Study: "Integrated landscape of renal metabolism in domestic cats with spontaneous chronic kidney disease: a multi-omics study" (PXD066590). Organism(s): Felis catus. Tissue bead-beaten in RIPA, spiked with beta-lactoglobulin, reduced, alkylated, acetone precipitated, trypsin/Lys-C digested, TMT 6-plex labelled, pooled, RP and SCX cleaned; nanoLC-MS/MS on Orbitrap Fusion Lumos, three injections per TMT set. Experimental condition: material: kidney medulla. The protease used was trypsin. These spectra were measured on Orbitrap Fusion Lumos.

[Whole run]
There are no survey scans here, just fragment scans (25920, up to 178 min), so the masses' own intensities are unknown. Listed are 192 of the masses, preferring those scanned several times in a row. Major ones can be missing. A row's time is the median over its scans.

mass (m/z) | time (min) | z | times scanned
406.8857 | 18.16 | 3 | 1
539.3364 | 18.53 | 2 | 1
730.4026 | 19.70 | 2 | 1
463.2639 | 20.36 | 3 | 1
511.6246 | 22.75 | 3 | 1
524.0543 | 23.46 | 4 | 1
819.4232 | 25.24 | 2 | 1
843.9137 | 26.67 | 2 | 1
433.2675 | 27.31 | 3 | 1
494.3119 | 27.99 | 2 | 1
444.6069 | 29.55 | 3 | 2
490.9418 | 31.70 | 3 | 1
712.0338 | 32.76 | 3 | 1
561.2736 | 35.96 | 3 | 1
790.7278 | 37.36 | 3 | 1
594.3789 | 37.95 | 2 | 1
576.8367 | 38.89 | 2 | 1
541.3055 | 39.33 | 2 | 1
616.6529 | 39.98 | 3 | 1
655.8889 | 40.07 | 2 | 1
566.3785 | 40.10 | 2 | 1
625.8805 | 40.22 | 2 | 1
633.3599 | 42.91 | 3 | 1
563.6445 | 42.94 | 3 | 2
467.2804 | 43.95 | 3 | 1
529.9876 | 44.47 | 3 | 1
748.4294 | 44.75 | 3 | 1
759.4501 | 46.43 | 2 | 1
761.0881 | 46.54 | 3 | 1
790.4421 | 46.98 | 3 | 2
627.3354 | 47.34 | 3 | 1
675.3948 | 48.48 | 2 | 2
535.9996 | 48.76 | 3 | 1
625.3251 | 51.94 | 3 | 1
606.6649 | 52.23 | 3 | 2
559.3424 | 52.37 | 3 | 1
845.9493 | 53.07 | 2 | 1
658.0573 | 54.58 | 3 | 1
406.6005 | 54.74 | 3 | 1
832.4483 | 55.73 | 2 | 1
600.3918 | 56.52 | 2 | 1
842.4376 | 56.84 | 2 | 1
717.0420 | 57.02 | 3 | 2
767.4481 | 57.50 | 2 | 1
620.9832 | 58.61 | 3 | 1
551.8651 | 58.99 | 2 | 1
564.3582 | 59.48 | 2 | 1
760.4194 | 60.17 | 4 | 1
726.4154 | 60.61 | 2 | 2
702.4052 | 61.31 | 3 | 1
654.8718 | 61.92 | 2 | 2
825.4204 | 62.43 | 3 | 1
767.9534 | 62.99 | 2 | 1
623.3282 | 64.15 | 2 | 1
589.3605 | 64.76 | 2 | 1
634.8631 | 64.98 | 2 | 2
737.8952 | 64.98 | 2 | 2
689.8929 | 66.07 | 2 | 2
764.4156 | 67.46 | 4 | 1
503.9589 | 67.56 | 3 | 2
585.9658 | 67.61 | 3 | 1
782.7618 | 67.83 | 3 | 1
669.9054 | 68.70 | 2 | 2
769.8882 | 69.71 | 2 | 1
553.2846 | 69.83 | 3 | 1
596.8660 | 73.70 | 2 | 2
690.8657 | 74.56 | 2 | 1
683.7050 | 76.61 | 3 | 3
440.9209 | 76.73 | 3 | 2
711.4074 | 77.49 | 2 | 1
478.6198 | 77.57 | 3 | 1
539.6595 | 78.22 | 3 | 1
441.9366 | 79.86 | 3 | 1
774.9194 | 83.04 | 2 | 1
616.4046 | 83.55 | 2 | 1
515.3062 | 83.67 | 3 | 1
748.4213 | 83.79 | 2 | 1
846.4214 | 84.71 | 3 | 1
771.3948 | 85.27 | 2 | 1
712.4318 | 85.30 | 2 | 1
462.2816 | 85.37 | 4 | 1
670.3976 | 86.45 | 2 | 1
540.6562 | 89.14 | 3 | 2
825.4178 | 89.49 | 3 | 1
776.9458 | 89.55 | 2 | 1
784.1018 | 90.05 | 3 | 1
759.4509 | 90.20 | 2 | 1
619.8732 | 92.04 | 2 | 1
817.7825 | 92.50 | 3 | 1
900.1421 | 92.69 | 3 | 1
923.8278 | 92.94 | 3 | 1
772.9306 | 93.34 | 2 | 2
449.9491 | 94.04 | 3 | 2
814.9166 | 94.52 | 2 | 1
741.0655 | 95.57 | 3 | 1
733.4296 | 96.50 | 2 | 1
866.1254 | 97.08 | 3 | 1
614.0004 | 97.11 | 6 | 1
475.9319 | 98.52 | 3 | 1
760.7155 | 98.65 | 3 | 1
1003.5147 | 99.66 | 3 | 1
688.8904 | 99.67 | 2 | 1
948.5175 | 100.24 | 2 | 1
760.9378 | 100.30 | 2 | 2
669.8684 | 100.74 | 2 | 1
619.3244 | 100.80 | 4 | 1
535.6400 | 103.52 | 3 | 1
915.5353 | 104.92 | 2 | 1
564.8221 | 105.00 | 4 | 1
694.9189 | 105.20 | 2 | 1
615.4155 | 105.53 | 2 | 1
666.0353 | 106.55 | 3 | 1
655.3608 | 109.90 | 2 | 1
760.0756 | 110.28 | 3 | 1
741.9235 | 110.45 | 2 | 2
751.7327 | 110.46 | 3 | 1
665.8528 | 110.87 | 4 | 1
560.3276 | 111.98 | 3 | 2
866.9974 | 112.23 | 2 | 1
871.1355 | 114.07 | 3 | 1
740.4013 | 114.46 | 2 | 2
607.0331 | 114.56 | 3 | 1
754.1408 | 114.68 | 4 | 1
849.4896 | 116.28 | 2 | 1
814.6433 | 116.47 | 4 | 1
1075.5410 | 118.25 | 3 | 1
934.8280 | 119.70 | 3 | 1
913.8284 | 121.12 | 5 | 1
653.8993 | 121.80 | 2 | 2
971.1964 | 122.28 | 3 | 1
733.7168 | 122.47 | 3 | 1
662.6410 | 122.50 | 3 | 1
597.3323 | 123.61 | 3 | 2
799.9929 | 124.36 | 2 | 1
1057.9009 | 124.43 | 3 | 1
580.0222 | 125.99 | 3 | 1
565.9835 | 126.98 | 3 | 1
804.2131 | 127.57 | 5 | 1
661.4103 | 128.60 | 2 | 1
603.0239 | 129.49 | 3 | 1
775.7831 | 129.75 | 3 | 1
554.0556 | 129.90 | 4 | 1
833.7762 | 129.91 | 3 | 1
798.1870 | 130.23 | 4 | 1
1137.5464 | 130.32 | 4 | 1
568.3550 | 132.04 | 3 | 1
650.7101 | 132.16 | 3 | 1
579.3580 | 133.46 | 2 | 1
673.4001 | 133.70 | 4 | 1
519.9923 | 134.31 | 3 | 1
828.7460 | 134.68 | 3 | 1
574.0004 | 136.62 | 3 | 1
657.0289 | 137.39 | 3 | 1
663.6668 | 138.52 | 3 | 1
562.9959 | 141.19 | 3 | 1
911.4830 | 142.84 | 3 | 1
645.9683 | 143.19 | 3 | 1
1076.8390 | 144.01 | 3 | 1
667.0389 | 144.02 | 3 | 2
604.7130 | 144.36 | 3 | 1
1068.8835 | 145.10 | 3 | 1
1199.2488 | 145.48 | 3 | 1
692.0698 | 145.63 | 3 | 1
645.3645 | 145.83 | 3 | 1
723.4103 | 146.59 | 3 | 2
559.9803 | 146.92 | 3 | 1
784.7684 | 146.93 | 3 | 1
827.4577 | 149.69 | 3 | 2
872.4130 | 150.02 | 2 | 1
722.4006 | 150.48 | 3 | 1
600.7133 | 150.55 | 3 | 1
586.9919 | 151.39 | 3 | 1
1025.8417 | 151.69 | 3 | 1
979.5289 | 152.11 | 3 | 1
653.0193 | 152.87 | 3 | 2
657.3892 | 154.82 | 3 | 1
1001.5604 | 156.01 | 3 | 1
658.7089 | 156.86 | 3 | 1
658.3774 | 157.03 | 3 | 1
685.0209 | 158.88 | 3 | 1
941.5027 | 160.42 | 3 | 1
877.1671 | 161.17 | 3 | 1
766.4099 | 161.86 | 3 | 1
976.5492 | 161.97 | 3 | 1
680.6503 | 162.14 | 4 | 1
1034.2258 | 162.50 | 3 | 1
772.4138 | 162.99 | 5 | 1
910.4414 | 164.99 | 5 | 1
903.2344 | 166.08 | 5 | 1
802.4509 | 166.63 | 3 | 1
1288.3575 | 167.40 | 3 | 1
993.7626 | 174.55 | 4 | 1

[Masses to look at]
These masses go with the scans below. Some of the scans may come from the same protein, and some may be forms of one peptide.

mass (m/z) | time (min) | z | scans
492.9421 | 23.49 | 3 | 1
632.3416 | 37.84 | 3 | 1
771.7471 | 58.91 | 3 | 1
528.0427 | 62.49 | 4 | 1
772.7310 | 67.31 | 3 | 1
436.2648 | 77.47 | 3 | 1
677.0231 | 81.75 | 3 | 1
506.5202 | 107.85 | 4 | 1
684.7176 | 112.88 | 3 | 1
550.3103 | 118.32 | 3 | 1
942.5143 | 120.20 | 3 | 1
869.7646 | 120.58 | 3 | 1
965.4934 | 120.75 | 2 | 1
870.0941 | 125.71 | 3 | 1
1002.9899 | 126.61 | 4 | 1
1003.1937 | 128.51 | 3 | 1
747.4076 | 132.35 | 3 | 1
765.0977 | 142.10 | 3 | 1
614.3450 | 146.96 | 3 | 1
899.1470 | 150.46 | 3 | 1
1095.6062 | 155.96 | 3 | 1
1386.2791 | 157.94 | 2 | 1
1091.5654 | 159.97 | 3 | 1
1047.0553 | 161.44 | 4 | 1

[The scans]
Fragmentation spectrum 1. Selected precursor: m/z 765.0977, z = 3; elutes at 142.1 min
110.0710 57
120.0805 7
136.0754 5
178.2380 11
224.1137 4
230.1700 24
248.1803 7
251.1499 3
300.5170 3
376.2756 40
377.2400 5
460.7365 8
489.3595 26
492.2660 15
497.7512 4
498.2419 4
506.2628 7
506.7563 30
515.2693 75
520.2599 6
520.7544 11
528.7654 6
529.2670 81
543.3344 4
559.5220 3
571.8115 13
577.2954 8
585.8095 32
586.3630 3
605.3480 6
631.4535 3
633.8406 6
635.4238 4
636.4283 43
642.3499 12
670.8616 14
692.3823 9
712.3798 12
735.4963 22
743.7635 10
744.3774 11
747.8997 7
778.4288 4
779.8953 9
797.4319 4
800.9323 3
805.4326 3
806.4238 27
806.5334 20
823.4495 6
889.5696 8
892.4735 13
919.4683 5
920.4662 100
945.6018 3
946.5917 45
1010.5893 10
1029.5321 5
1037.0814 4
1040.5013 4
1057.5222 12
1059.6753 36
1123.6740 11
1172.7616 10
Top hit: [TMT6plex]-FDLSNNHLLGM[Oxidation]AVFLK[TMT6plex], probability 99%
Protein: Fatty acid synthase (FASN, A0ABI7YDG3)
Peak annotations: 920.4662 is b6, 529.2670 is b7++, 110.0710 is immonium H, 946.5917 is y7-CH4SO, 636.4283 is y3, 376.2756 is y1, 1059.6753 is y8-CH4SO, 585.8095 is b8++, 806.4238 is b5, 489.3595 is y2, 230.1700 is cleaved tag, 735.4963 is y4, 806.5334 is y5, 492.2660 is b2, 670.8616 is b10++, 892.4735 is a6, 642.3499 is b9++, 1057.5222 is b7, 1123.6740 is y8, 744.3774 is b11++, 520.7544 is b7-NH3++, 1010.5893 is y7, 743.7635 is precursor-CH4SO+++, 1172.7616 is y9-CH4SO, 692.3823 is b4, 779.8953 is b12++, 889.5696 is y6-CH4SO, 577.2954 is b8-NH3++, 120.0805 is immonium F, 520.2599 is b7-H2O++, 605.3480 is b3, 633.8406 is b9-NH3++, 1029.5321 is a7, 377.2400 is b1, 778.4288 is a5, 1040.5013 is b7-NH3, 251.1499 is int. HL

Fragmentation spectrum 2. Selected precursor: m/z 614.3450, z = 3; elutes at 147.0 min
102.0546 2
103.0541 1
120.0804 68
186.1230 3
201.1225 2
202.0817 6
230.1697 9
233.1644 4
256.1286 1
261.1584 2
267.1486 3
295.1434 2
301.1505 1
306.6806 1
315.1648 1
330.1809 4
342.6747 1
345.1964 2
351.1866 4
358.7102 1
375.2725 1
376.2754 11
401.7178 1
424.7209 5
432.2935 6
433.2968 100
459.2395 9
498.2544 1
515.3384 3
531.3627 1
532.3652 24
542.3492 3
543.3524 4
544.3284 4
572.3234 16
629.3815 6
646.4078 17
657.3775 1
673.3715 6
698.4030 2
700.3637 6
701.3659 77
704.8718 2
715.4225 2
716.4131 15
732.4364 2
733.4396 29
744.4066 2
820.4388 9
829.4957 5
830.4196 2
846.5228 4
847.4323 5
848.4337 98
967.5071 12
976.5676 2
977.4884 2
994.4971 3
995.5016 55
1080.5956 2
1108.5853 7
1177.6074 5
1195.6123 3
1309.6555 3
Top hit: [TMT6plex]-DNLEFFLSNVGK[TMT6plex], probability 99%
Protein: Fatty acid synthase (FASN, A0ABI7YDG3)
Peak annotations: 433.2968 is y2, 848.4337 is b5, 701.3659 is b4, 120.0804 is immonium F, 995.5016 is b6, 733.4396 is y5, 532.3652 is y3, 646.4078 is y4, 572.3234 is b3, 716.4131 is y5-NH3, 967.5071 is a6, 376.2754 is y1, 459.2395 is b2, 230.1697 is cleaved tag, 820.4388 is a5, 1108.5853 is b7, 673.3715 is a4, 202.0817 is int. SN, 629.3815 is y4-NH3, 829.4957 is y6-NH3, 1177.6074 is b8-H2O, 544.3284 is a3, 846.5228 is y6, 233.1644 is int. FL-CO, 267.1486 is int. FF-CO, 1309.6555 is b9, 1195.6123 is b8, 515.3384 is y3-NH3, 102.0546 is immonium E, 715.4225 is y5-H2O, 201.1225 is int. LS, 345.1964 is b1, 295.1434 is int. FF, 1080.5956 is a7, 830.4196 is b5-H2O, 976.5676 is y7-NH3, 977.4884 is b6-H2O, 261.1584 is int. FL, 301.1505 is int. SNV, 315.1648 is int. LSN, 358.7102 is y5-NH3++

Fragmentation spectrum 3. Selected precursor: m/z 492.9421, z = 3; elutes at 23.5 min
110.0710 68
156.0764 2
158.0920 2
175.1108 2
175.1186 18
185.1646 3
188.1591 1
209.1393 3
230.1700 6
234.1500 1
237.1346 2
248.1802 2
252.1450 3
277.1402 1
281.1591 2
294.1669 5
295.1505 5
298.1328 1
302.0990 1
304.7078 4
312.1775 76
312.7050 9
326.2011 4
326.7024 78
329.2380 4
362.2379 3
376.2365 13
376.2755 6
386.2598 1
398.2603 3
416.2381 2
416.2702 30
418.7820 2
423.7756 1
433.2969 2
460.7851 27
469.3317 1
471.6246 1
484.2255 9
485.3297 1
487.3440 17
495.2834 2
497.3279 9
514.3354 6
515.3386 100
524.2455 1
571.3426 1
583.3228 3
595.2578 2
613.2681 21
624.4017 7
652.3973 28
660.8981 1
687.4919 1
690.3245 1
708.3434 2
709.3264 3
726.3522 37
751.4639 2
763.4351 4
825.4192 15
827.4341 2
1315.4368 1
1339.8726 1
Top hit: [TMT6plex]-VSVHVIEGDHR, probability 99%
Protein: Fatty acid synthase (FASN, A0ABI7YDG3)
Peak annotations: 515.3386 is b3, 326.7024 is b4++, 312.1775 is y2, 110.0710 is immonium H, 726.3522 is y6, 416.2702 is b2, 652.3973 is b4, 613.2681 is y5, 175.1186 is y1, 487.3440 is a3, 825.4192 is y7, 376.2365 is b5++, 497.3279 is b3-H2O, 484.2255 is y4, 624.4017 is a4, 230.1700 is cleaved tag, 294.1669 is y2-H2O, 295.1505 is y2-NH3, 329.2380 is b1, 583.3228 is b9++, 709.3264 is y6-NH3, 398.2603 is b2-H2O, 209.1393 is int. VH-CO, 595.2578 is y5-H2O, 751.4639 is b5, 237.1346 is int. VH, 708.3434 is y6-H2O, 158.0920 is y1-NH3, 423.7756 is b6-H2O++, 298.1328 is y5-H2O++, 302.0990 is int. EGD

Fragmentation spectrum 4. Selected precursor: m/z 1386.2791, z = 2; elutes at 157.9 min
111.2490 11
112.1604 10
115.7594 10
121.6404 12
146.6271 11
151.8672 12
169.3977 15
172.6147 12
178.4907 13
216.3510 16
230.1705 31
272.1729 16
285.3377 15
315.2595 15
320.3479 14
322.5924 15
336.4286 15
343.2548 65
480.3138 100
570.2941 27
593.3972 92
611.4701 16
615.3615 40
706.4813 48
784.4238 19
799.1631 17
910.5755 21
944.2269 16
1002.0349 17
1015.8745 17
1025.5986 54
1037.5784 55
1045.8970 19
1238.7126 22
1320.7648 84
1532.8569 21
Top hit: [TMT6plex]-LHLLGFDVNPN[Deamidated]GLLPPVEFPVPR isolated at M+1, probability 90%
Protein: Fatty acid synthase (FASN, A0ABI7YDG3)
Peak annotations: 480.3138 is b2, 593.3972 is b3, 1320.7648 is y12, 343.2548 is b1, 1037.5784 is y9, 1025.5986 is b7, 706.4813 is b4, 615.3615 is y5, 230.1705 is cleaved tag, 570.2941 is int. PPVEF, 1238.7126 is b9, 1532.8569 is y14, 910.5755 is b6, 272.1729 is y2, 315.2595 is a1

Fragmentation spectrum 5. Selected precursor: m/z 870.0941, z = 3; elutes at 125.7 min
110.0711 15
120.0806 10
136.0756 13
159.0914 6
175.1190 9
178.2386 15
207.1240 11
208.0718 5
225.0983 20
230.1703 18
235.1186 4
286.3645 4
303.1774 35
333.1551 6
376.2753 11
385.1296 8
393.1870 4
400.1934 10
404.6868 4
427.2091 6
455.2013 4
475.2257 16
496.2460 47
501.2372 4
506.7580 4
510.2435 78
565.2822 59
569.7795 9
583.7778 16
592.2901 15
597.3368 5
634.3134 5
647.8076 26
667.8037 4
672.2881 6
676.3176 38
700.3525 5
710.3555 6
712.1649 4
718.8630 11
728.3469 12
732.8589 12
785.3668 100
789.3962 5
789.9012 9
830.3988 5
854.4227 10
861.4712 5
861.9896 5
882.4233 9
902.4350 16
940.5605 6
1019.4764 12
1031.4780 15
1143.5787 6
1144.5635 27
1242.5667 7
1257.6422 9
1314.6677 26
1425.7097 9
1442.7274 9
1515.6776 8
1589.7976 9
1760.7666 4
Top hit: [TMT6plex]-GYDYGPHFQGILEANLEGN[Deamidated]AGR, probability 98%
Protein: Fatty acid synthase (FASN, A0ABI7YDG3)
Peak annotations: 785.3668 is b5, 510.2435 is b7++, 565.2822 is b3, 676.3176 is b10++, 303.1774 is y3, 1144.5635 is y11, 647.8076 is b9++, 1314.6677 is y13, 230.1703 is cleaved tag, 902.4350 is y9, 475.2257 is y5, 583.7778 is b8++, 1031.4780 is y10, 110.0711 is immonium H, 136.0756 is immonium Y, 728.3469 is b4, 732.8589 is b11++, 1019.4764 is b7, 207.1240 is int. PH-CO, 120.0806 is immonium F, 854.4227 is a6, 400.1934 is y4-H2O, 1589.7976 is y15, 1442.7274 is y14, 175.1190 is y1, 882.4233 is b6, 1257.6422 is y12, 1425.7097 is y14-NH3, 333.1551 is int. FQG, 700.3525 is a4, 789.3962 is b12++, 455.2013 is int. YGPH, 501.2372 is b7-H2O++, 667.8037 is b10-NH3++, 235.1186 is int. PH

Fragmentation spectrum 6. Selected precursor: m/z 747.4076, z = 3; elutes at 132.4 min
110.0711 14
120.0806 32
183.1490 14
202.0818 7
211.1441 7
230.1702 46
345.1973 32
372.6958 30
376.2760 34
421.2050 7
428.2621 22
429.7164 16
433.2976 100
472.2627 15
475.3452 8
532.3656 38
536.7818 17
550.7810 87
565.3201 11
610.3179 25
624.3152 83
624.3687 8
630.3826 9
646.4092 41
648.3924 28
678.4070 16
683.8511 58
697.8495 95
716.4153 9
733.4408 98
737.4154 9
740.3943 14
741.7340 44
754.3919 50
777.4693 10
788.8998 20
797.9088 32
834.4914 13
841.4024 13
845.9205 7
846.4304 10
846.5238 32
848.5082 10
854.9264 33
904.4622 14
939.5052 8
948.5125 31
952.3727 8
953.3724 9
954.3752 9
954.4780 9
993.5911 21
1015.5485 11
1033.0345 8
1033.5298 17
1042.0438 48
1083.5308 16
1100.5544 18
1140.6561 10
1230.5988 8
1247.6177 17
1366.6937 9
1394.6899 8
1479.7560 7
Against scan 2, the neutral mass is about 399.19 Da heavier. The peaks in common include scan 2's b1, y1, y2, y3, y4, y5 and y6. Moved by the same mass: that scan's b4 to 1100.5544 (b7 here), b5 to 1247.6177 (b8 here), b6 to 1394.6899 (b9 here).
Top hit: [TMT6plex]-DQRDNLEFFLSNVGK[TMT6plex], probability 99%
Protein: Fatty acid synthase (FASN, A0ABI7YDG3)
Peak annotations: 433.2976 is y2, 733.4408 is y5, 697.8495 is b9++, 550.7810 is b7++, 624.3152 is b8++, 754.3919 is b10++, 230.1702 is cleaved tag, 741.7340 is precursor-NH3+++, 646.4092 is y4, 532.3656 is y3, 376.2760 is y1, 854.9264 is b12++, 797.9088 is b11++, 846.5238 is y6, 345.1973 is b1, 120.0806 is immonium F, 948.5125 is y14++, 372.6958 is b4++, 993.5911 is y7, 788.8998 is b11-H2O++, 1100.5544 is b7, 1247.6177 is b8, 429.7164 is b5++, 1083.5308 is b7-NH3, 904.4622 is b13++, 841.4024 is b5-NH3, 1140.6561 is y8, 954.4780 is b6-NH3, 1366.6937 is a9, 716.4153 is y5-NH3, 1230.5988 is b8-NH3, 1394.6899 is b9, 939.5052 is y14-H2O++, 202.0818 is int. SN, 421.2050 is b5-NH3++, 845.9205 is b12-H2O++

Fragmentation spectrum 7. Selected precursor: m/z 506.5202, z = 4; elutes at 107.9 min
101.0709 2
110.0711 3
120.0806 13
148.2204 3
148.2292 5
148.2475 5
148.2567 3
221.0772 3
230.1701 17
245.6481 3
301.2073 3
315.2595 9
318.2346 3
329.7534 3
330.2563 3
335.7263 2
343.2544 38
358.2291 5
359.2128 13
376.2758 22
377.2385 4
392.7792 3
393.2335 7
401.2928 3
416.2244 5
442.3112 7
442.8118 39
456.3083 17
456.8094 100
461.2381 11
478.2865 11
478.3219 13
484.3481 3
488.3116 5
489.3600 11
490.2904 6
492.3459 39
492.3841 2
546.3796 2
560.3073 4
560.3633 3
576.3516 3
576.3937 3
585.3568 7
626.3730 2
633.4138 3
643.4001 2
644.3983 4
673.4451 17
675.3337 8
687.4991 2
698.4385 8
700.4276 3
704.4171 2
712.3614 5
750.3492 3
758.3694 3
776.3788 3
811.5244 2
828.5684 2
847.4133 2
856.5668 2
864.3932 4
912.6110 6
Top hit: [TMT6plex]-AC[Carbamidomethyl]VDTALENM[Oxidation]PSLK[TMT6plex], probability 99%
Protein: Fatty acid synthase (FASN, A0ABI7YDG3)
Peak annotations: 376.2758 is y1, 230.1701 is cleaved tag, 673.4451 is y4, 489.3600 is y2, 461.2381 is b2, 675.3337 is b4, 560.3073 is b3, 776.3788 is b5, 758.3694 is b5-H2O, 576.3937 is y3, 301.2073 is b1, 847.4133 is b6

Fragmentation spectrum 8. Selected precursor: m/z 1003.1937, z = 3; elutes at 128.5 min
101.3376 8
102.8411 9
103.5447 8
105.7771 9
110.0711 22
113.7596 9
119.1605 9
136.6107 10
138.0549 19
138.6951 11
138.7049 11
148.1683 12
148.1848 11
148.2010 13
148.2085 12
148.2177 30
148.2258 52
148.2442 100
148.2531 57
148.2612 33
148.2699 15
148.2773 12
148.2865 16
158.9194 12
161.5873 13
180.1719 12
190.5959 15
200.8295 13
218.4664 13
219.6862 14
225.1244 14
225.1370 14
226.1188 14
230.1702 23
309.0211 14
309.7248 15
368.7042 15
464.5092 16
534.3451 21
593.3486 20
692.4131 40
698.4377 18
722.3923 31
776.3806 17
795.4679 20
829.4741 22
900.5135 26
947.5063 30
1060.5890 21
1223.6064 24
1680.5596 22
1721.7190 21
Top hit: [TMT6plex]-SLYEPAGLSPESLEYIEAHGTGTK[TMT6plex], probability 90%
Protein: Fatty acid synthase (FASN, A0ABI7YDG3)
Peak annotations: 692.4131 is y5, 722.3923 is b4, 947.5063 is b7, 900.5135 is y7, 230.1702 is cleaved tag, 829.4741 is y6, 110.0711 is immonium H, 1060.5890 is b8, 534.3451 is y3, 593.3486 is b3, 226.1188 is int. PAG

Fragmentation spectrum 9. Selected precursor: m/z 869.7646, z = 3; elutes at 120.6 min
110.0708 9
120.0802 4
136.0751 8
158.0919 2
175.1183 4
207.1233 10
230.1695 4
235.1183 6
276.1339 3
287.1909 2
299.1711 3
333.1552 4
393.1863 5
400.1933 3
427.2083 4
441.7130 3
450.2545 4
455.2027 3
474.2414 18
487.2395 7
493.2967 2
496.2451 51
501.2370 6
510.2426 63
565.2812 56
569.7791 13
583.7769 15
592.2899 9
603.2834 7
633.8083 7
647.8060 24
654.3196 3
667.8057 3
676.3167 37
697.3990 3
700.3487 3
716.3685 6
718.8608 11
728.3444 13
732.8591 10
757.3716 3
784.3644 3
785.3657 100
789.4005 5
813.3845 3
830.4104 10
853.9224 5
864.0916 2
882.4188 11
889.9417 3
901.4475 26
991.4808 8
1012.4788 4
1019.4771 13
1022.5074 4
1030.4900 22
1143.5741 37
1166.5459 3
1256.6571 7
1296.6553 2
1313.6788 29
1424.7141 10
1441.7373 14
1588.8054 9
Compared with scan 5, this peptide measures about 0.99 Da lighter. The peaks in common include scan 5's b7, b7++, b8++, b9++, b10++, b11++, b12++ and y1. Shifted by that mass: scan 5's y5 to 474.2414, y9 to 901.4475, y10 to 1030.4900, y11 to 1143.5741, y12 to 1256.6571.
Top hit: [TMT6plex]-GYDYGPHFQGILEANLEGNAGR, probability 99%
Protein: Fatty acid synthase (FASN, A0ABI7YDG3)
Peak annotations: 785.3657 is b5, 510.2426 is b7++, 565.2812 is b3, 676.3167 is b10++, 1143.5741 is y11, 1313.6788 is y13, 901.4475 is y9, 647.8060 is b9++, 1030.4900 is y10, 474.2414 is y5, 583.7769 is b8++, 1441.7373 is y14, 728.3444 is b4, 1019.4771 is b7, 882.4188 is b6, 732.8591 is b11++, 830.4104 is y8, 207.1233 is int. PH-CO, 1424.7141 is y14-NH3, 1588.8054 is y15, 110.0708 is immonium H, 991.4808 is a7, 136.0751 is immonium Y, 1256.6571 is y12, 603.2834 is y6, 501.2370 is b7-H2O++, 716.3685 is y7, 235.1183 is int. PH, 789.4005 is b12++, 853.9224 is b13++, 333.1552 is int. FQG, 230.1695 is cleaved tag, 175.1183 is y1, 120.0802 is immonium F, 450.2545 is b2, 1012.4788 is y10-H2O, 813.3845 is y8-NH3, 1166.5459 is b8, 455.2027 is int. YGPH, 700.3487 is a4, 276.1339 is int. FQ, 299.1711 is int. QGI, 667.8057 is b10-NH3++, 757.3716 is a5, 400.1933 is y4-NH3, 158.0919 is y1-NH3, 864.0916 is precursor-NH3+++, 287.1909 is b1, 1296.6553 is y13-NH3

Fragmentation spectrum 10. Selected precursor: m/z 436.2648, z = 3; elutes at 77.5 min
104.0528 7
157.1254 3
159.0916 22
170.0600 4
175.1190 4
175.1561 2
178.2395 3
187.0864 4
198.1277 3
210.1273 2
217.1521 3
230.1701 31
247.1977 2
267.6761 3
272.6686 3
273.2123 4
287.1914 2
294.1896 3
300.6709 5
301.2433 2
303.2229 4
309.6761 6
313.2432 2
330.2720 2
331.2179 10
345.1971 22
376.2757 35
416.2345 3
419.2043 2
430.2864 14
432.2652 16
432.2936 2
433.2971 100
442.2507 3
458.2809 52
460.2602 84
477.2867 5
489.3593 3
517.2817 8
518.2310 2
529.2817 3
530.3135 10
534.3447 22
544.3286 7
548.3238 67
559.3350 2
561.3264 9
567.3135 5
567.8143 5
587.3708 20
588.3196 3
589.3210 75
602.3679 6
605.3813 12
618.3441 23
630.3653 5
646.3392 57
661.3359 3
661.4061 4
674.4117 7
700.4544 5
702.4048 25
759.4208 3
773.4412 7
Top hit: [TMT6plex]-DIMLATGK[TMT6plex], probability 99%
Protein: Fatty acid synthase (FASN, A0ABI7YDG3)
Peak annotations: 433.2971 is y2, 589.3210 is b3, 458.2809 is b2, 376.2757 is y1, 230.1701 is cleaved tag, 702.4048 is b4, 534.3447 is y3, 345.1971 is b1, 587.3708 is y4-H2O, 430.2864 is a2, 605.3813 is y4, 561.3264 is a3, 773.4412 is b5, 104.0528 is immonium M, 674.4117 is a4, 700.4544 is y5-H2O, 294.1896 is y4-H2O++, 267.6761 is y3++, 217.1521 is y2++

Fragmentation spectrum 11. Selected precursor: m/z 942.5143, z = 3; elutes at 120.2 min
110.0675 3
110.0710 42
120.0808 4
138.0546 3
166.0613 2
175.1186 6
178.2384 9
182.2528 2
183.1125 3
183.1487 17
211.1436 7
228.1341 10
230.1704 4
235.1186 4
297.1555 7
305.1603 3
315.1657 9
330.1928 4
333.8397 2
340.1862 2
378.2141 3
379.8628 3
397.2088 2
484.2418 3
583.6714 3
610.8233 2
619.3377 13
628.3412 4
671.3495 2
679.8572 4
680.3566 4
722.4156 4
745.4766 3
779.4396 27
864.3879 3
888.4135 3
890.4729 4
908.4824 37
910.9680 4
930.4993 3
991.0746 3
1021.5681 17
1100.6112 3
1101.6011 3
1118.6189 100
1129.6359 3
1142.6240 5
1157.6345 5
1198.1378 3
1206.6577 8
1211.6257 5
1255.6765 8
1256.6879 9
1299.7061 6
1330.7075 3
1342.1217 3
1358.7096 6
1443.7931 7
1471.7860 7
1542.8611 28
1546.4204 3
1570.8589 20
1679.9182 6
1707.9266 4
Top hit: LNSVQSSERPLFLVHPIEGSITVFR, probability 99%
Protein: Fatty acid synthase (FASN, A0ABI7YDG3)
Peak annotations: 1118.6189 is y10, 110.0710 is immonium H, 908.4824 is y8, 1542.8611 is a14, 779.4396 is y7, 1570.8589 is b14, 183.1487 is int. PL-CO, 1021.5681 is y9, 619.3377 is y11-H2O++, 228.1341 is b2, 1256.6879 is y11 M+1, 315.1657 is b3, 1206.6577 is y21++, 1255.6765 is y11, 1443.7931 is a13, 211.1436 is int. PL, 1471.7860 is b13, 297.1555 is b3-H2O, 1299.7061 is y23++, 1679.9182 is a15, 175.1186 is y1, 1358.7096 is b12, 1142.6240 is y20++, 1211.6257 is b11, 1707.9266 is b15, 680.3566 is b12++ M+1, 628.3412 is y11++, 679.8572 is b12++, 722.4156 is y6, 890.4729 is y8-H2O, 120.0808 is immonium F, 235.1186 is int. HP, 1330.7075 is a12, 1198.1378 is y21-NH3++, 1101.6011 is y10-NH3, 991.0746 is y17++, 305.1603 is y2-NH3, 1100.6112 is y10-H2O, 484.2418 is int. PIEGS, 671.3495 is b12-NH3++, 397.2088 is b4-NH3, 340.1862 is int. PIE

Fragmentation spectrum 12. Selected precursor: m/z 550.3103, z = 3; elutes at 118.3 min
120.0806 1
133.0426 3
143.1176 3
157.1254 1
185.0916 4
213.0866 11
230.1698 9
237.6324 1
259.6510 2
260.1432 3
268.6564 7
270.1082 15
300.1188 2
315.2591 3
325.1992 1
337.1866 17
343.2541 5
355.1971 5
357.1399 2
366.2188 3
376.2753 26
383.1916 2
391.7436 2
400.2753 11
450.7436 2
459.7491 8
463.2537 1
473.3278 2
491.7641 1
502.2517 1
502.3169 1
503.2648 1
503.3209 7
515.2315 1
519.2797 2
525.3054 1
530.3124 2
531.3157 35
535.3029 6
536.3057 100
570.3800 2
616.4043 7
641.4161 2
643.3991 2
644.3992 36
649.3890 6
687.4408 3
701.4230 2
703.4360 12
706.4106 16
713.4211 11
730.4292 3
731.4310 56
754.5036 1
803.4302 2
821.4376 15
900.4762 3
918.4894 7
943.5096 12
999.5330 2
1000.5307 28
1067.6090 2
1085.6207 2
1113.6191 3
Top hit: [TMT6plex]-LGMLSPDGIC[Carbamidomethyl]K[TMT6plex], probability 99%
Protein: Fatty acid synthase (FASN, A0ABI7YDG3)
Peak annotations: 536.3057 is y2, 731.4310 is b5, 644.3992 is b4, 531.3157 is b3, 1000.5307 is b8, 376.2753 is y1, 706.4106 is y4, 270.1082 is int. PDG, 821.4376 is y5, 943.5096 is b7, 703.4360 is a5, 213.0866 is int. PD, 713.4211 is b5-H2O, 400.2753 is b2, 230.1698 is cleaved tag, 459.7491 is y6++, 616.4043 is a4, 503.3209 is a3, 918.4894 is y6, 268.6564 is y2++, 649.3890 is y3, 343.2541 is b1, 185.0916 is int. SP, 133.0426 is immonium C(cam), 260.1432 is y2-NH3++, 315.2591 is a1, 900.4762 is y6-H2O, 1113.6191 is b9, 450.7436 is y6-H2O++, 383.1916 is int. PDGI, 1085.6207 is a9, 300.1188 is int. SPD, 803.4302 is y5-H2O, 519.2797 is y2-NH3, 357.1399 is int. SPDG, 325.1992 is y3++, 503.2648 is y7++

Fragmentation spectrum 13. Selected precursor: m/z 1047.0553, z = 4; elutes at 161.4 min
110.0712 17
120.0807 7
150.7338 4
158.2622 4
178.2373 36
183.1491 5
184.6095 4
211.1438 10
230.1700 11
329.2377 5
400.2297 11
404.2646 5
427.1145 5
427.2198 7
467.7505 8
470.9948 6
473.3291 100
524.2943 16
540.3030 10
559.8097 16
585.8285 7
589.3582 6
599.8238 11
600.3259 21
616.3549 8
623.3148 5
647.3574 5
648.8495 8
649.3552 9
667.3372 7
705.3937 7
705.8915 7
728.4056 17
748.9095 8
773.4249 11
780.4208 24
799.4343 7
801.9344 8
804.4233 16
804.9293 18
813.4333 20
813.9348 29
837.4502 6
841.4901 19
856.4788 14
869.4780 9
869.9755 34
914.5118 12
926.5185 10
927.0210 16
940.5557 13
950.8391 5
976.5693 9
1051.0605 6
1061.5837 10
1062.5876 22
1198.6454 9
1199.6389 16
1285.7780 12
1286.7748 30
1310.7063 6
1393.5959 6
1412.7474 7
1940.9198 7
Top hit: [TMT6plex]-QHDGLPGLAIQWGAVGDVGIVLESMGSNDVVIGGTLPQR, probability 90%
Protein: Fatty acid synthase (FASN, A0ABI7YDG3)
Peak annotations: 780.4208 is b5, 841.4901 is y8, 728.4056 is y7, 110.0712 is immonium H, 524.2943 is b8++, 559.8097 is b9++, 940.5557 is y9, 230.1700 is cleaved tag, 400.2297 is y3, 773.4249 is b12++, 801.9344 is b13++, 467.7505 is b7++, 616.3549 is b10++, 1412.7474 is y14, 667.3372 is b4, 837.4502 is b14++, 1051.0605 is b19++

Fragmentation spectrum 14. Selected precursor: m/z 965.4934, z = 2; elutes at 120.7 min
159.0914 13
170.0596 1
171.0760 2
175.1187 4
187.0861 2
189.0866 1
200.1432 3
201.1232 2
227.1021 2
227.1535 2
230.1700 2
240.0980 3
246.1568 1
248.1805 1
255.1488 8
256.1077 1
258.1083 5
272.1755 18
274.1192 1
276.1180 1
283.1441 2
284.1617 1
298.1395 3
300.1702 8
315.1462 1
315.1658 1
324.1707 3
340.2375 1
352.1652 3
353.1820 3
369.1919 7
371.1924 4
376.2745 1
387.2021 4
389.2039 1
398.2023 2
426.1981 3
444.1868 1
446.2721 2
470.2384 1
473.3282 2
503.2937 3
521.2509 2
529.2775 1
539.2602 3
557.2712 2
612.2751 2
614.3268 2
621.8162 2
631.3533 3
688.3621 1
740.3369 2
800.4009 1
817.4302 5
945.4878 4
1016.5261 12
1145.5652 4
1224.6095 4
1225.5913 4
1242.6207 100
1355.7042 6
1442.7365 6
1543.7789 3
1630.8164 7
Top hit: WLSTSIPEAQWQGSLAR, probability 99%
Protein: Fatty acid synthase (FASN, A0ABI7YDG3)
Peak annotations: 1242.6207 is y11, 272.1755 is a2, 159.0914 is immonium W, 1016.5261 is y9, 300.1702 is b2, 369.1919 is b3-H2O, 1630.8164 is y15, 1355.7042 is y12, 1442.7365 is y13, 817.4302 is y7, 258.1083 is int. STS-H2O, 387.2021 is b3, 945.4878 is y8, 1225.5913 is y11-NH3, 175.1187 is y1, 1224.6095 is y11-H2O, 1145.5652 is y10, 631.3533 is y6, 503.2937 is y5, 426.1981 is int. PEAQ, 1543.7789 is y14, 298.1395 is int. PEA, 227.1021 is int. PE, 621.8162 is y11++, 557.2712 is b5-H2O, 740.3369 is int. PEAQWQ, 201.1232 is int. LS, 171.0760 is int. ST-H2O, 612.2751 is int. PEAQW, 614.3268 is y6-NH3, 446.2721 is y4, 389.2039 is int. LSTS, 688.3621 is b6, 246.1568 is y2, 315.1462 is int. QW, 800.4009 is y7-NH3, 276.1180 is int. STS, 189.0866 is int. ST, 470.2384 is b4-H2O

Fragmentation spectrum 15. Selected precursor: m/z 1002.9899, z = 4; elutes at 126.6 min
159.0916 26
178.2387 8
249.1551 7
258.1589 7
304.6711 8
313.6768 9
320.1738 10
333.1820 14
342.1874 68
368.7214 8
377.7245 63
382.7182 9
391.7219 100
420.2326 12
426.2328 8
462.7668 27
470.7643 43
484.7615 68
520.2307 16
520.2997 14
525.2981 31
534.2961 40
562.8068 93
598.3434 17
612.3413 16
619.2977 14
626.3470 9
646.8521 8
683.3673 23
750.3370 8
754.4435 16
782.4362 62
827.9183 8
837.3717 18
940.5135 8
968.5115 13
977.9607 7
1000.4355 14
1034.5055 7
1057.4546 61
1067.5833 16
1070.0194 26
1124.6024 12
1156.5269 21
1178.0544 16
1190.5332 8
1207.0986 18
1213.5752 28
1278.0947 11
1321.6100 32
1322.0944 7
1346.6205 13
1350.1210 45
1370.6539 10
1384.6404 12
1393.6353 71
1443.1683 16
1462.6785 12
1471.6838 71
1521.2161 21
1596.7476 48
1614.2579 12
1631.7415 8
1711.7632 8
Top hit: [TMT6plex]-GTHTGVWVGVSGSEASEALSRDPETLVGYSMVGC[Carbamidomethyl]QR, probability 99%
Protein: Fatty acid synthase (FASN, A0ABI7YDG3)
Peak annotations: 391.7219 is b6++, 562.8068 is b9++, 1471.6838 is y28++, 1393.6353 is y26++, 342.1874 is b5++, 484.7615 is b7++, 782.4362 is b6, 1057.4546 is y9, 1596.7476 is y14, 1350.1210 is y25++, 534.2961 is b8++, 1321.6100 is y24++, 525.2981 is b3, 1213.5752 is y22++, 1070.0194 is y19++, 159.0916 is immonium W, 683.3673 is b5, 1156.5269 is y10, 1521.2161 is y29++, 1207.0986 is b22++, 837.3717 is y7, 520.2307 is y4, 1443.1683 is y27++, 612.3413 is b10++, 1178.0544 is y21++, 1067.5833 is b8, 754.4435 is a6, 619.2977 is y5, 333.1820 is b5-H2O++, 1000.4355 is y8, 968.5115 is b7, 1614.2579 is y30++, 1124.6024 is b9, 1462.6785 is y28-H2O++, 1384.6404 is y26-H2O++, 1278.0947 is y23++, 1370.6539 is y12, 382.7182 is b6-H2O++, 313.6768 is b4++, 626.3470 is b4, 750.3370 is y6, 940.5135 is a7, 827.9183 is b15++, 1711.7632 is y15, 646.8521 is b11-H2O++, 304.6711 is b4-H2O++, 977.9607 is y17++, 1034.5055 is y18++

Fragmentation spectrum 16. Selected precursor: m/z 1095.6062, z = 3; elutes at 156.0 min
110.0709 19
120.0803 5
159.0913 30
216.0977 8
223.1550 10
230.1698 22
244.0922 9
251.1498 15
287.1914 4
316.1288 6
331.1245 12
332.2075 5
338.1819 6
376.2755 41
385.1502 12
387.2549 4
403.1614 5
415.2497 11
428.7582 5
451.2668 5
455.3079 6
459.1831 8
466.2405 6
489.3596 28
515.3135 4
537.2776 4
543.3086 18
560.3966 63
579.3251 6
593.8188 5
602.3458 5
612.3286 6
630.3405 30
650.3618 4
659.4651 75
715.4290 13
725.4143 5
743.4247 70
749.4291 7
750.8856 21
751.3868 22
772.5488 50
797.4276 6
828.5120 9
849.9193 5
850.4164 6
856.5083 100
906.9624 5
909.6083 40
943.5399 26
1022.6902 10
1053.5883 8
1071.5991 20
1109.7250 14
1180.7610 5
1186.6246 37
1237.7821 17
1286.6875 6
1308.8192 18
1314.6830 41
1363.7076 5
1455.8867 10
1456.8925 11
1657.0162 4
Top hit: [TMT6plex]-GQQSLLSQDQWESLFAGASLHLVALK[TMT6plex], probability 99%
Protein: Fatty acid synthase (FASN, A0ABI7YDG3)
Peak annotations: 856.5083 is b6, 659.4651 is y4, 743.4247 is b5, 560.3966 is y3, 772.5488 is y5, 376.2755 is y1, 1314.6830 is b10, 909.6083 is y6, 1186.6246 is b9, 159.0913 is immonium W, 630.3405 is b4, 489.3596 is y2, 943.5399 is b7, 230.1698 is cleaved tag, 1071.5991 is b8, 110.0709 is immonium H, 543.3086 is b3, 1308.8192 is y11, 1237.7821 is y10, 251.1498 is int. LH, 1109.7250 is y8, 715.4290 is a5, 331.1245 is int. SQD, 385.1502 is int. WES-H2O, 415.2497 is b2, 1456.8925 is y12 M+1, 223.1550 is int. LH-CO, 1022.6902 is y7, 1455.8867 is y12, 244.0922 is int. QD, 828.5120 is y14++, 216.0977 is int. QS, 1053.5883 is b8-H2O, 459.1831 is int. SQDQ, 338.1819 is int. SLH, 612.3286 is b4-H2O, 455.3079 is y6++, 316.1288 is int. WE, 1286.6875 is a10, 725.4143 is b5-H2O, 120.0803 is immonium F, 403.1614 is int. WES, 1180.7610 is y9, 602.3458 is a4, 451.2668 is int. SLHL, 287.1914 is b1, 515.3135 is a3, 387.2549 is a2

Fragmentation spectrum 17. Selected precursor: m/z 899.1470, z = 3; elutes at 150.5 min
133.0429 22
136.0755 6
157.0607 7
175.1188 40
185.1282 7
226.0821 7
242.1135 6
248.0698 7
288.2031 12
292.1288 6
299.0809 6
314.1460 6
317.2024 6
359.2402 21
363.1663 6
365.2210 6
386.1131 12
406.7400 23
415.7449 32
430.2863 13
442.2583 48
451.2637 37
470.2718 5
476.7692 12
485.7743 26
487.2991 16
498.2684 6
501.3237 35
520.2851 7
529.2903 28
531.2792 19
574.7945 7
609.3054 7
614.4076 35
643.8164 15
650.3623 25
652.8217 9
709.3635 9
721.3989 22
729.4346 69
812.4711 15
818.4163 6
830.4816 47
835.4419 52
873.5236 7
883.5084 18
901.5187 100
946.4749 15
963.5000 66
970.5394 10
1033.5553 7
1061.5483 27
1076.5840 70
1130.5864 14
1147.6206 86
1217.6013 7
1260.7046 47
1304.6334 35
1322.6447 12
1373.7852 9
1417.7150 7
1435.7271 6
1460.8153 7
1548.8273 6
Top hit: [TMT6plex]-SIALDTAC[Carbamidomethyl]SSSLLALQNAYQAIR, probability 99%
Protein: Fatty acid synthase (FASN, A0ABI7YDG3)
Peak annotations: 901.5187 is b7, 1147.6206 is y10, 1076.5840 is y9, 729.4346 is b5, 963.5000 is y8, 835.4419 is y7, 830.4816 is b6, 1260.7046 is y11, 175.1188 is y1, 1304.6334 is b11-H2O, 614.4076 is b4, 501.3237 is b3, 1061.5483 is b8, 650.3623 is y5, 133.0429 is immonium C(cam), 721.3989 is y6, 359.2402 is y3, 883.5084 is b7-H2O, 487.2991 is y4, 812.4711 is b6-H2O, 946.4749 is y8-NH3, 430.2863 is b2, 1322.6447 is b11, 288.2031 is y2, 1373.7852 is y12, 1033.5553 is a8, 1417.7150 is b12-H2O, 248.0698 is int. C[Carbamidomethyl]S, 1460.8153 is y13, 1217.6013 is b10-H2O, 185.1282 is int. IA, 873.5236 is a7, 1435.7271 is b12, 818.4163 is y7-NH3, 314.1460 is int. QNA, 1548.8273 is b13, 363.1663 is int. AYQ, 292.1288 is int. YQ, 317.2024 is b1, 136.0755 is immonium Y, 470.2718 is y4-NH3

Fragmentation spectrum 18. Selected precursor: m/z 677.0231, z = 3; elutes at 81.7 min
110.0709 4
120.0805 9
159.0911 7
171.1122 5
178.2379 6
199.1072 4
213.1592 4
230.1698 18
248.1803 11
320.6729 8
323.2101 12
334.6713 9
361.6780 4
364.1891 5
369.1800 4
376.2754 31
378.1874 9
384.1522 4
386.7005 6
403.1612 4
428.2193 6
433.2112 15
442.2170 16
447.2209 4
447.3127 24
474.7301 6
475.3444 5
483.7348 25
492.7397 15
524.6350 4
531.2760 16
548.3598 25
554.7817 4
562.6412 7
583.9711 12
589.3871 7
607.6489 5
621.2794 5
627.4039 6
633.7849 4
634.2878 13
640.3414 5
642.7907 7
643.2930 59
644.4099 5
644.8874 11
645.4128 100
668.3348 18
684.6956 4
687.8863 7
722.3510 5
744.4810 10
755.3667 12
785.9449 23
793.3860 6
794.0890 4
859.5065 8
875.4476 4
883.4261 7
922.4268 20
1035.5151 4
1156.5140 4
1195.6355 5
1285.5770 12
Top hit: [TMT6plex]-WDHSQTWDVPTAK[TMT6plex], probability 99%
Protein: Fatty acid synthase (FASN, A0ABI7YDG3)
Peak annotations: 645.4128 is y4, 643.2930 is b8++, 376.2754 is y1, 483.7348 is b6-H2O++, 548.3598 is y3, 447.3127 is y2, 230.1698 is cleaved tag, 668.3348 is b3, 442.2170 is b5++, 531.2760 is b2, 492.7397 is b6++, 433.2112 is b5-H2O++, 634.2878 is b8-H2O++, 323.2101 is y4++, 1285.5770 is b8, 755.3667 is b4, 744.4810 is y5, 378.1874 is b4++, 334.6713 is b3++, 859.5065 is y6, 883.4261 is b5, 159.0911 is immonium W, 627.4039 is y4-H2O, 640.3414 is a3, 171.1122 is int. PT-CO, 110.0709 is immonium H, 199.1072 is int. PT, 369.1800 is b4-H2O++, 403.1612 is int. TWD

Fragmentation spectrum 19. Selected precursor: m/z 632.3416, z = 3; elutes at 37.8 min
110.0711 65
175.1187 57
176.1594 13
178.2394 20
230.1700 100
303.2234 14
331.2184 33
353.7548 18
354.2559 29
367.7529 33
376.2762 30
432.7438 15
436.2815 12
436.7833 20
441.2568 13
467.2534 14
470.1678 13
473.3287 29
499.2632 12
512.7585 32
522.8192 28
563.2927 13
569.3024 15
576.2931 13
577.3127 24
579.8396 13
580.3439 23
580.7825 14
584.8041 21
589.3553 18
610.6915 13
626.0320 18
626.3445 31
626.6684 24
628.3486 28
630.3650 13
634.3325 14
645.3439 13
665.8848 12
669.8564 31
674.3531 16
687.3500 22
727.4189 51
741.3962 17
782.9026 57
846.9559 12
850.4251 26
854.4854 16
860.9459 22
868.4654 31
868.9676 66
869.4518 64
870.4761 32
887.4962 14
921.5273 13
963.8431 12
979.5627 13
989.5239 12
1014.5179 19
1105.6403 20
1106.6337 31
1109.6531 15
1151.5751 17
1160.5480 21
Top hit: [TMT6plex]-TPEAVHC[Carbamidomethyl]LLEQGRR, probability 99%
Protein: Fatty acid synthase (FASN, A0ABI7YDG3)
Peak annotations: 230.1700 is cleaved tag, 110.0711 is immonium H, 782.9026 is b12++, 175.1187 is y1, 727.4189 is b5, 331.2184 is b1, 512.7585 is b7++, 626.3445 is precursor-H2O+++, 669.8564 is y11++, 628.3486 is b4, 626.6684 is precursor-NH3+++, 860.9459 is b13++, 584.8041 is y9++, 1014.5179 is y8-NH3, 741.3962 is y6-NH3, 1151.5751 is y9-NH3, 854.4854 is y7-NH3, 432.7438 is b6++, 569.3024 is b8++, 303.2234 is a1, 634.3325 is y10++, 645.3439 is y5, 576.2931 is y9-NH3++

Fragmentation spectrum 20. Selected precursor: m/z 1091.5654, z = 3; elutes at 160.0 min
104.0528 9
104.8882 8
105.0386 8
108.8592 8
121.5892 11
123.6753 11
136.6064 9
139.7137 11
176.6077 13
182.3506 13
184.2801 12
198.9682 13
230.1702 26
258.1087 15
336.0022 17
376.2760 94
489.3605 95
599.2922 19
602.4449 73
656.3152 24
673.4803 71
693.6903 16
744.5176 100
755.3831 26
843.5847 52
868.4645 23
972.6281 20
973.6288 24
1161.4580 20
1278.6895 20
Top hit: NVTFHGVLLDSLMDEGGNSWQEVAALLK[TMT6plex], probability 90%
Protein: Fatty acid synthase (FASN, A0ABI7YDG3)
Peak annotations: 744.5176 is y5, 489.3605 is y2, 376.2760 is y1, 602.4449 is y3, 673.4803 is y4, 843.5847 is y6, 230.1702 is cleaved tag, 755.3831 is b7, 973.6288 is y7 M+1, 656.3152 is b6, 868.4645 is b8, 1278.6895 is b12-H2O, 972.6281 is y7, 599.2922 is b5, 258.1087 is int. QE, 104.0528 is immonium M

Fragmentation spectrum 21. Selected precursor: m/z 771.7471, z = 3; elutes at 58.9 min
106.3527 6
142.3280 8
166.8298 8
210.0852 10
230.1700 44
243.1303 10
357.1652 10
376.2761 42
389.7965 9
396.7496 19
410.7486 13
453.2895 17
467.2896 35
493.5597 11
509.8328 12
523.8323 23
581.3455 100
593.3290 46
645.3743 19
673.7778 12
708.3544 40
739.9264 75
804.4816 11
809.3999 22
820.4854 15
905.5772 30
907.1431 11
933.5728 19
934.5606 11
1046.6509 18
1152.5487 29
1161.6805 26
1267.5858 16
Top hit: [TMT6plex]-RVYATILN[Deamidated]AGTNTDGC[Carbamidomethyl]K[TMT6plex], probability 99%
Protein: Fatty acid synthase (FASN, A0ABI7YDG3)
Peak annotations: 581.3455 is b8++, 593.3290 is y3, 230.1700 is cleaved tag, 376.2761 is y1, 708.3544 is y4, 467.2896 is b6++, 905.5772 is a6, 1152.5487 is y9, 1161.6805 is b8, 523.8323 is b7++, 809.3999 is y5, 645.3743 is b10++, 933.5728 is b6, 1046.6509 is b7, 1267.5858 is y10, 820.4854 is b5, 410.7486 is b5++

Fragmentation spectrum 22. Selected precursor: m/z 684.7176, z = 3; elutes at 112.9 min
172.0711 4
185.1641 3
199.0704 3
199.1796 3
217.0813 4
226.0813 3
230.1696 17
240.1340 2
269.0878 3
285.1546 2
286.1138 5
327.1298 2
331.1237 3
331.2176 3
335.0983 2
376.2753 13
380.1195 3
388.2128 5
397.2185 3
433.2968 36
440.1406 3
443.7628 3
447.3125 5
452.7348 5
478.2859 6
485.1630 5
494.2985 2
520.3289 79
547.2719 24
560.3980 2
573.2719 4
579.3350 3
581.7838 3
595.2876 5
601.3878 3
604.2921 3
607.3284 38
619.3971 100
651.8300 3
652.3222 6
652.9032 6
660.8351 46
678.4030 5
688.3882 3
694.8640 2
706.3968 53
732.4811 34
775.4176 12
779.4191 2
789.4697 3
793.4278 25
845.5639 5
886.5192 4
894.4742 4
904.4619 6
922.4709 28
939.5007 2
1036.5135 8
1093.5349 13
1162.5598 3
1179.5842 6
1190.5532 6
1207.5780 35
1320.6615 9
Top hit: [TMT6plex]-TFEVSENGNLIVSGK[TMT6plex], probability 99%
Protein: Fatty acid synthase (FASN, A0ABI7YDG3)
Peak annotations: 619.3971 is y4, 520.3289 is y3, 706.3968 is b4, 607.3284 is b3, 433.2968 is y2, 1207.5780 is b9, 732.4811 is y5, 922.4709 is b6, 793.4278 is b5, 230.1696 is cleaved tag, 1093.5349 is b8, 376.2753 is y1, 775.4176 is b5-H2O, 1320.6615 is b10, 1036.5135 is b7, 1179.5842 is a9, 1190.5532 is b9-NH3, 478.2859 is b2, 904.4619 is b6-H2O, 286.1138 is int. NGN, 678.4030 is a4, 845.5639 is y6, 894.4742 is a6, 172.0711 is int. NG, 217.0813 is int. SE, 199.0704 is int. SE-H2O, 331.1237 is int. SEN, 579.3350 is a3, 688.3882 is b4-H2O, 331.2176 is b1, 601.3878 is y4-H2O, 285.1546 is int. GNL, 779.4191 is y13-NH3++

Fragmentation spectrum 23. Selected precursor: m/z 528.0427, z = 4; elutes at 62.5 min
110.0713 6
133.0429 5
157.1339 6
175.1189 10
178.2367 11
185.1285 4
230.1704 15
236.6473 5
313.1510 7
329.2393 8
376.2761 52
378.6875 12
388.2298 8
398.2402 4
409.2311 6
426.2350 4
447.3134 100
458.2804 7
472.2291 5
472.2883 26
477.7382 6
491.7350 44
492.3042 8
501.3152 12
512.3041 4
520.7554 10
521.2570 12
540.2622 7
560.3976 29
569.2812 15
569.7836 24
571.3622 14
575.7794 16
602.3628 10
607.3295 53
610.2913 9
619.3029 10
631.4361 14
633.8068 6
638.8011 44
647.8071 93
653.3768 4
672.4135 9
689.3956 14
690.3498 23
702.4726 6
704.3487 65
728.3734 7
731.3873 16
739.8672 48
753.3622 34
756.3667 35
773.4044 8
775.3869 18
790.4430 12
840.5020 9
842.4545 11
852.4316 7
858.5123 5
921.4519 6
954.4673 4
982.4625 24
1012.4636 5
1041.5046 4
Top hit: [TMT6plex]-SNMGHPEPASGLAALAK[TMT6plex], probability 99%
Protein: Fatty acid synthase (FASN, A0ABI7YDG3)
Peak annotations: 447.3134 is y2, 647.8071 is b11++, 704.3487 is b12++, 376.2761 is y1, 739.8672 is b13++, 638.8011 is b11-H2O++, 491.7350 is b7++, 756.3667 is b5, 560.3976 is y3, 982.4625 is b7, 775.3869 is b14++, 575.7794 is b9++, 230.1704 is cleaved tag, 631.4361 is y4, 378.6875 is b5++, 619.3029 is b4, 610.2913 is b10-H2O++, 540.2622 is b8++, 728.3734 is a5, 313.1510 is int. PASG, 702.4726 is y5, 157.1339 is int. LA-CO, 110.0713 is immonium H, 426.2350 is int. PASGL, 954.4673 is a7, 185.1285 is int. LA
Apparently also in the isolation window: [TMT6plex]-DLLTVSIPPGPNHEPHR (4+, m/z 527.79): 175.1189 is y1, 409.2311 is y3, 458.2804 is b2, 571.3622 is b3, 672.4135 is b4, 858.5123 is b6

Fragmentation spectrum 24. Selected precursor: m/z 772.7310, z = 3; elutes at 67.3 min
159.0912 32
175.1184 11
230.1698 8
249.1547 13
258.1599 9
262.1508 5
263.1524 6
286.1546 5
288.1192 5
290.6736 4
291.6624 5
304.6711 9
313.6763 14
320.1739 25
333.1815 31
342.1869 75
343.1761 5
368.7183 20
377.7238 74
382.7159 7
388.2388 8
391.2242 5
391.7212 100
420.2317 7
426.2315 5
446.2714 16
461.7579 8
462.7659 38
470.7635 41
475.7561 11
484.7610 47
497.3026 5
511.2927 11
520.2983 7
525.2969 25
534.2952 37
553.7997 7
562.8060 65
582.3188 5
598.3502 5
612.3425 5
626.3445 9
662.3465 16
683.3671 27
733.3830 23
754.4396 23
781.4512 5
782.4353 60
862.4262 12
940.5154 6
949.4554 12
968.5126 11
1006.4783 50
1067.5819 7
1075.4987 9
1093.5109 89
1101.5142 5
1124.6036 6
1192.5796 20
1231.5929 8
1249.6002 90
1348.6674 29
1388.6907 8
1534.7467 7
Compared with scan 15, the neutral mass is about 1692.76 Da lighter. The peaks in common include that scan's b6++, b7, b7++, b8, b8++, b9, b9++ and b10++.
Top hit: [TMT6plex]-GTHTGVWVGVSGSEASEALSR, probability 99%
Protein: Fatty acid synthase (FASN, A0ABI7YDG3)
Peak annotations: 391.7212 is b6++, 1249.6002 is y13, 1093.5109 is y11, 342.1869 is b5++, 562.8060 is b9++, 782.4353 is b6, 1006.4783 is y10, 484.7610 is b7++, 534.2952 is b8++, 159.0912 is immonium W, 333.1815 is b5-H2O++, 1348.6674 is y14, 683.3671 is b5, 525.2969 is b3, 754.4396 is a6, 733.3830 is y7, 1192.5796 is y12, 446.2714 is y4, 662.3465 is y6, 313.6763 is b4++, 949.4554 is y9, 862.4262 is y8, 968.5126 is b7, 175.1184 is y1, 475.7561 is b7-H2O++, 1075.4987 is y11-H2O, 304.6711 is b4-H2O++, 258.1599 is int. VW-CO, 626.3445 is b4, 230.1698 is cleaved tag, 388.2388 is b2, 1231.5929 is y13-H2O, 382.7159 is b6-H2O++, 1534.7467 is y15, 553.7997 is b9-H2O++, 1067.5819 is b8, 1124.6036 is b9, 263.1524 is b3++, 940.5154 is a7, 343.1761 is int. GVW, 497.3026 is a3, 612.3425 is b10++, 286.1546 is int. VW, 262.1508 is y2, 288.1192 is int. SEA, 598.3502 is a4

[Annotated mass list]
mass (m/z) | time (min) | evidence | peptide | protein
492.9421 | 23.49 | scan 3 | [TMT6plex]-VSVHVIEGDHR | FASN
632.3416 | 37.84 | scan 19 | [TMT6plex]-TPEAVHC[Carbamidomethyl]LLEQGRR | FASN
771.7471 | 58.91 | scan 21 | [TMT6plex]-RVYATILN[Deamidated]AGTNTDGC[Carbamidomethyl]K[TMT6plex] | FASN
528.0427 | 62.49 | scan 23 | [TMT6plex]-SNMGHPEPASGLAALAK[TMT6plex] | FASN
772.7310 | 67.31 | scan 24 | [TMT6plex]-GTHTGVWVGVSGSEASEALSR | FASN
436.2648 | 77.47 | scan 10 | [TMT6plex]-DIMLATGK[TMT6plex] | FASN
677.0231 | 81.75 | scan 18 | [TMT6plex]-WDHSQTWDVPTAK[TMT6plex] | FASN
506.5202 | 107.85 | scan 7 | [TMT6plex]-AC[Carbamidomethyl]VDTALENM[Oxidation]PSLK[TMT6plex] | FASN
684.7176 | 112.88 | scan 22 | [TMT6plex]-TFEVSENGNLIVSGK[TMT6plex] | FASN
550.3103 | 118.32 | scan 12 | [TMT6plex]-LGMLSPDGIC[Carbamidomethyl]K[TMT6plex] | FASN
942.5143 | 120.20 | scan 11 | LNSVQSSERPLFLVHPIEGSITVFR | FASN
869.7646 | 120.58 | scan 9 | [TMT6plex]-GYDYGPHFQGILEANLEGNAGR | FASN
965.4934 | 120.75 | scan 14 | WLSTSIPEAQWQGSLAR | FASN
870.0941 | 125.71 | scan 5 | [TMT6plex]-GYDYGPHFQGILEANLEGN[Deamidated]AGR | FASN
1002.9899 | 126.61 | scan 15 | [TMT6plex]-GTHTGVWVGVSGSEASEALSRDPETLVGYSMVGC[Carbamidomethyl]QR | FASN
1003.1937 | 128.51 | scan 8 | [TMT6plex]-SLYEPAGLSPESLEYIEAHGTGTK[TMT6plex] | FASN
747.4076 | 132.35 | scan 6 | [TMT6plex]-DQRDNLEFFLSNVGK[TMT6plex] | FASN
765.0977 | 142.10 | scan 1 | [TMT6plex]-FDLSNNHLLGM[Oxidation]AVFLK[TMT6plex] | FASN
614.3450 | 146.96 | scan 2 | [TMT6plex]-DNLEFFLSNVGK[TMT6plex] | FASN
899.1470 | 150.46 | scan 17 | [TMT6plex]-SIALDTAC[Carbamidomethyl]SSSLLALQNAYQAIR | FASN
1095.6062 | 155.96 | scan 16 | [TMT6plex]-GQQSLLSQDQWESLFAGASLHLVALK[TMT6plex] | FASN
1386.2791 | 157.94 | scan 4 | [TMT6plex]-LHLLGFDVNPN[Deamidated]GLLPPVEFPVPR isolated at M+1 | FASN
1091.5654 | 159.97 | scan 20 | NVTFHGVLLDSLMDEGGNSWQEVAALLK[TMT6plex] | FASN
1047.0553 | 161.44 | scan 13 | [TMT6plex]-QHDGLPGLAIQWGAVGDVGIVLESMGSNDVVIGGTLPQR | FASN

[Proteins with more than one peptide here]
- Scans 1, 2, 3, 4, 5, 6, 7, 8, 9, 10, 11, 12, 13, 14, 15, 16, 17, 18, 19, 20, 21, 22, 23 and 24: 23 peptides of Fatty acid synthase (FASN, A0ABI7YDG3). These scans cover residues 255-290, 307-329, 356-366, 394-410, 428-451, 480-496, 583-596, 865-881, 941-978, 989-1001, 1097-1111, 1153-1174, 1381-1394, 1523-1548, 1730-1737, 1927-1970, 2204-2242, 2390-2414 and 2629-2639 of its 2668 residues.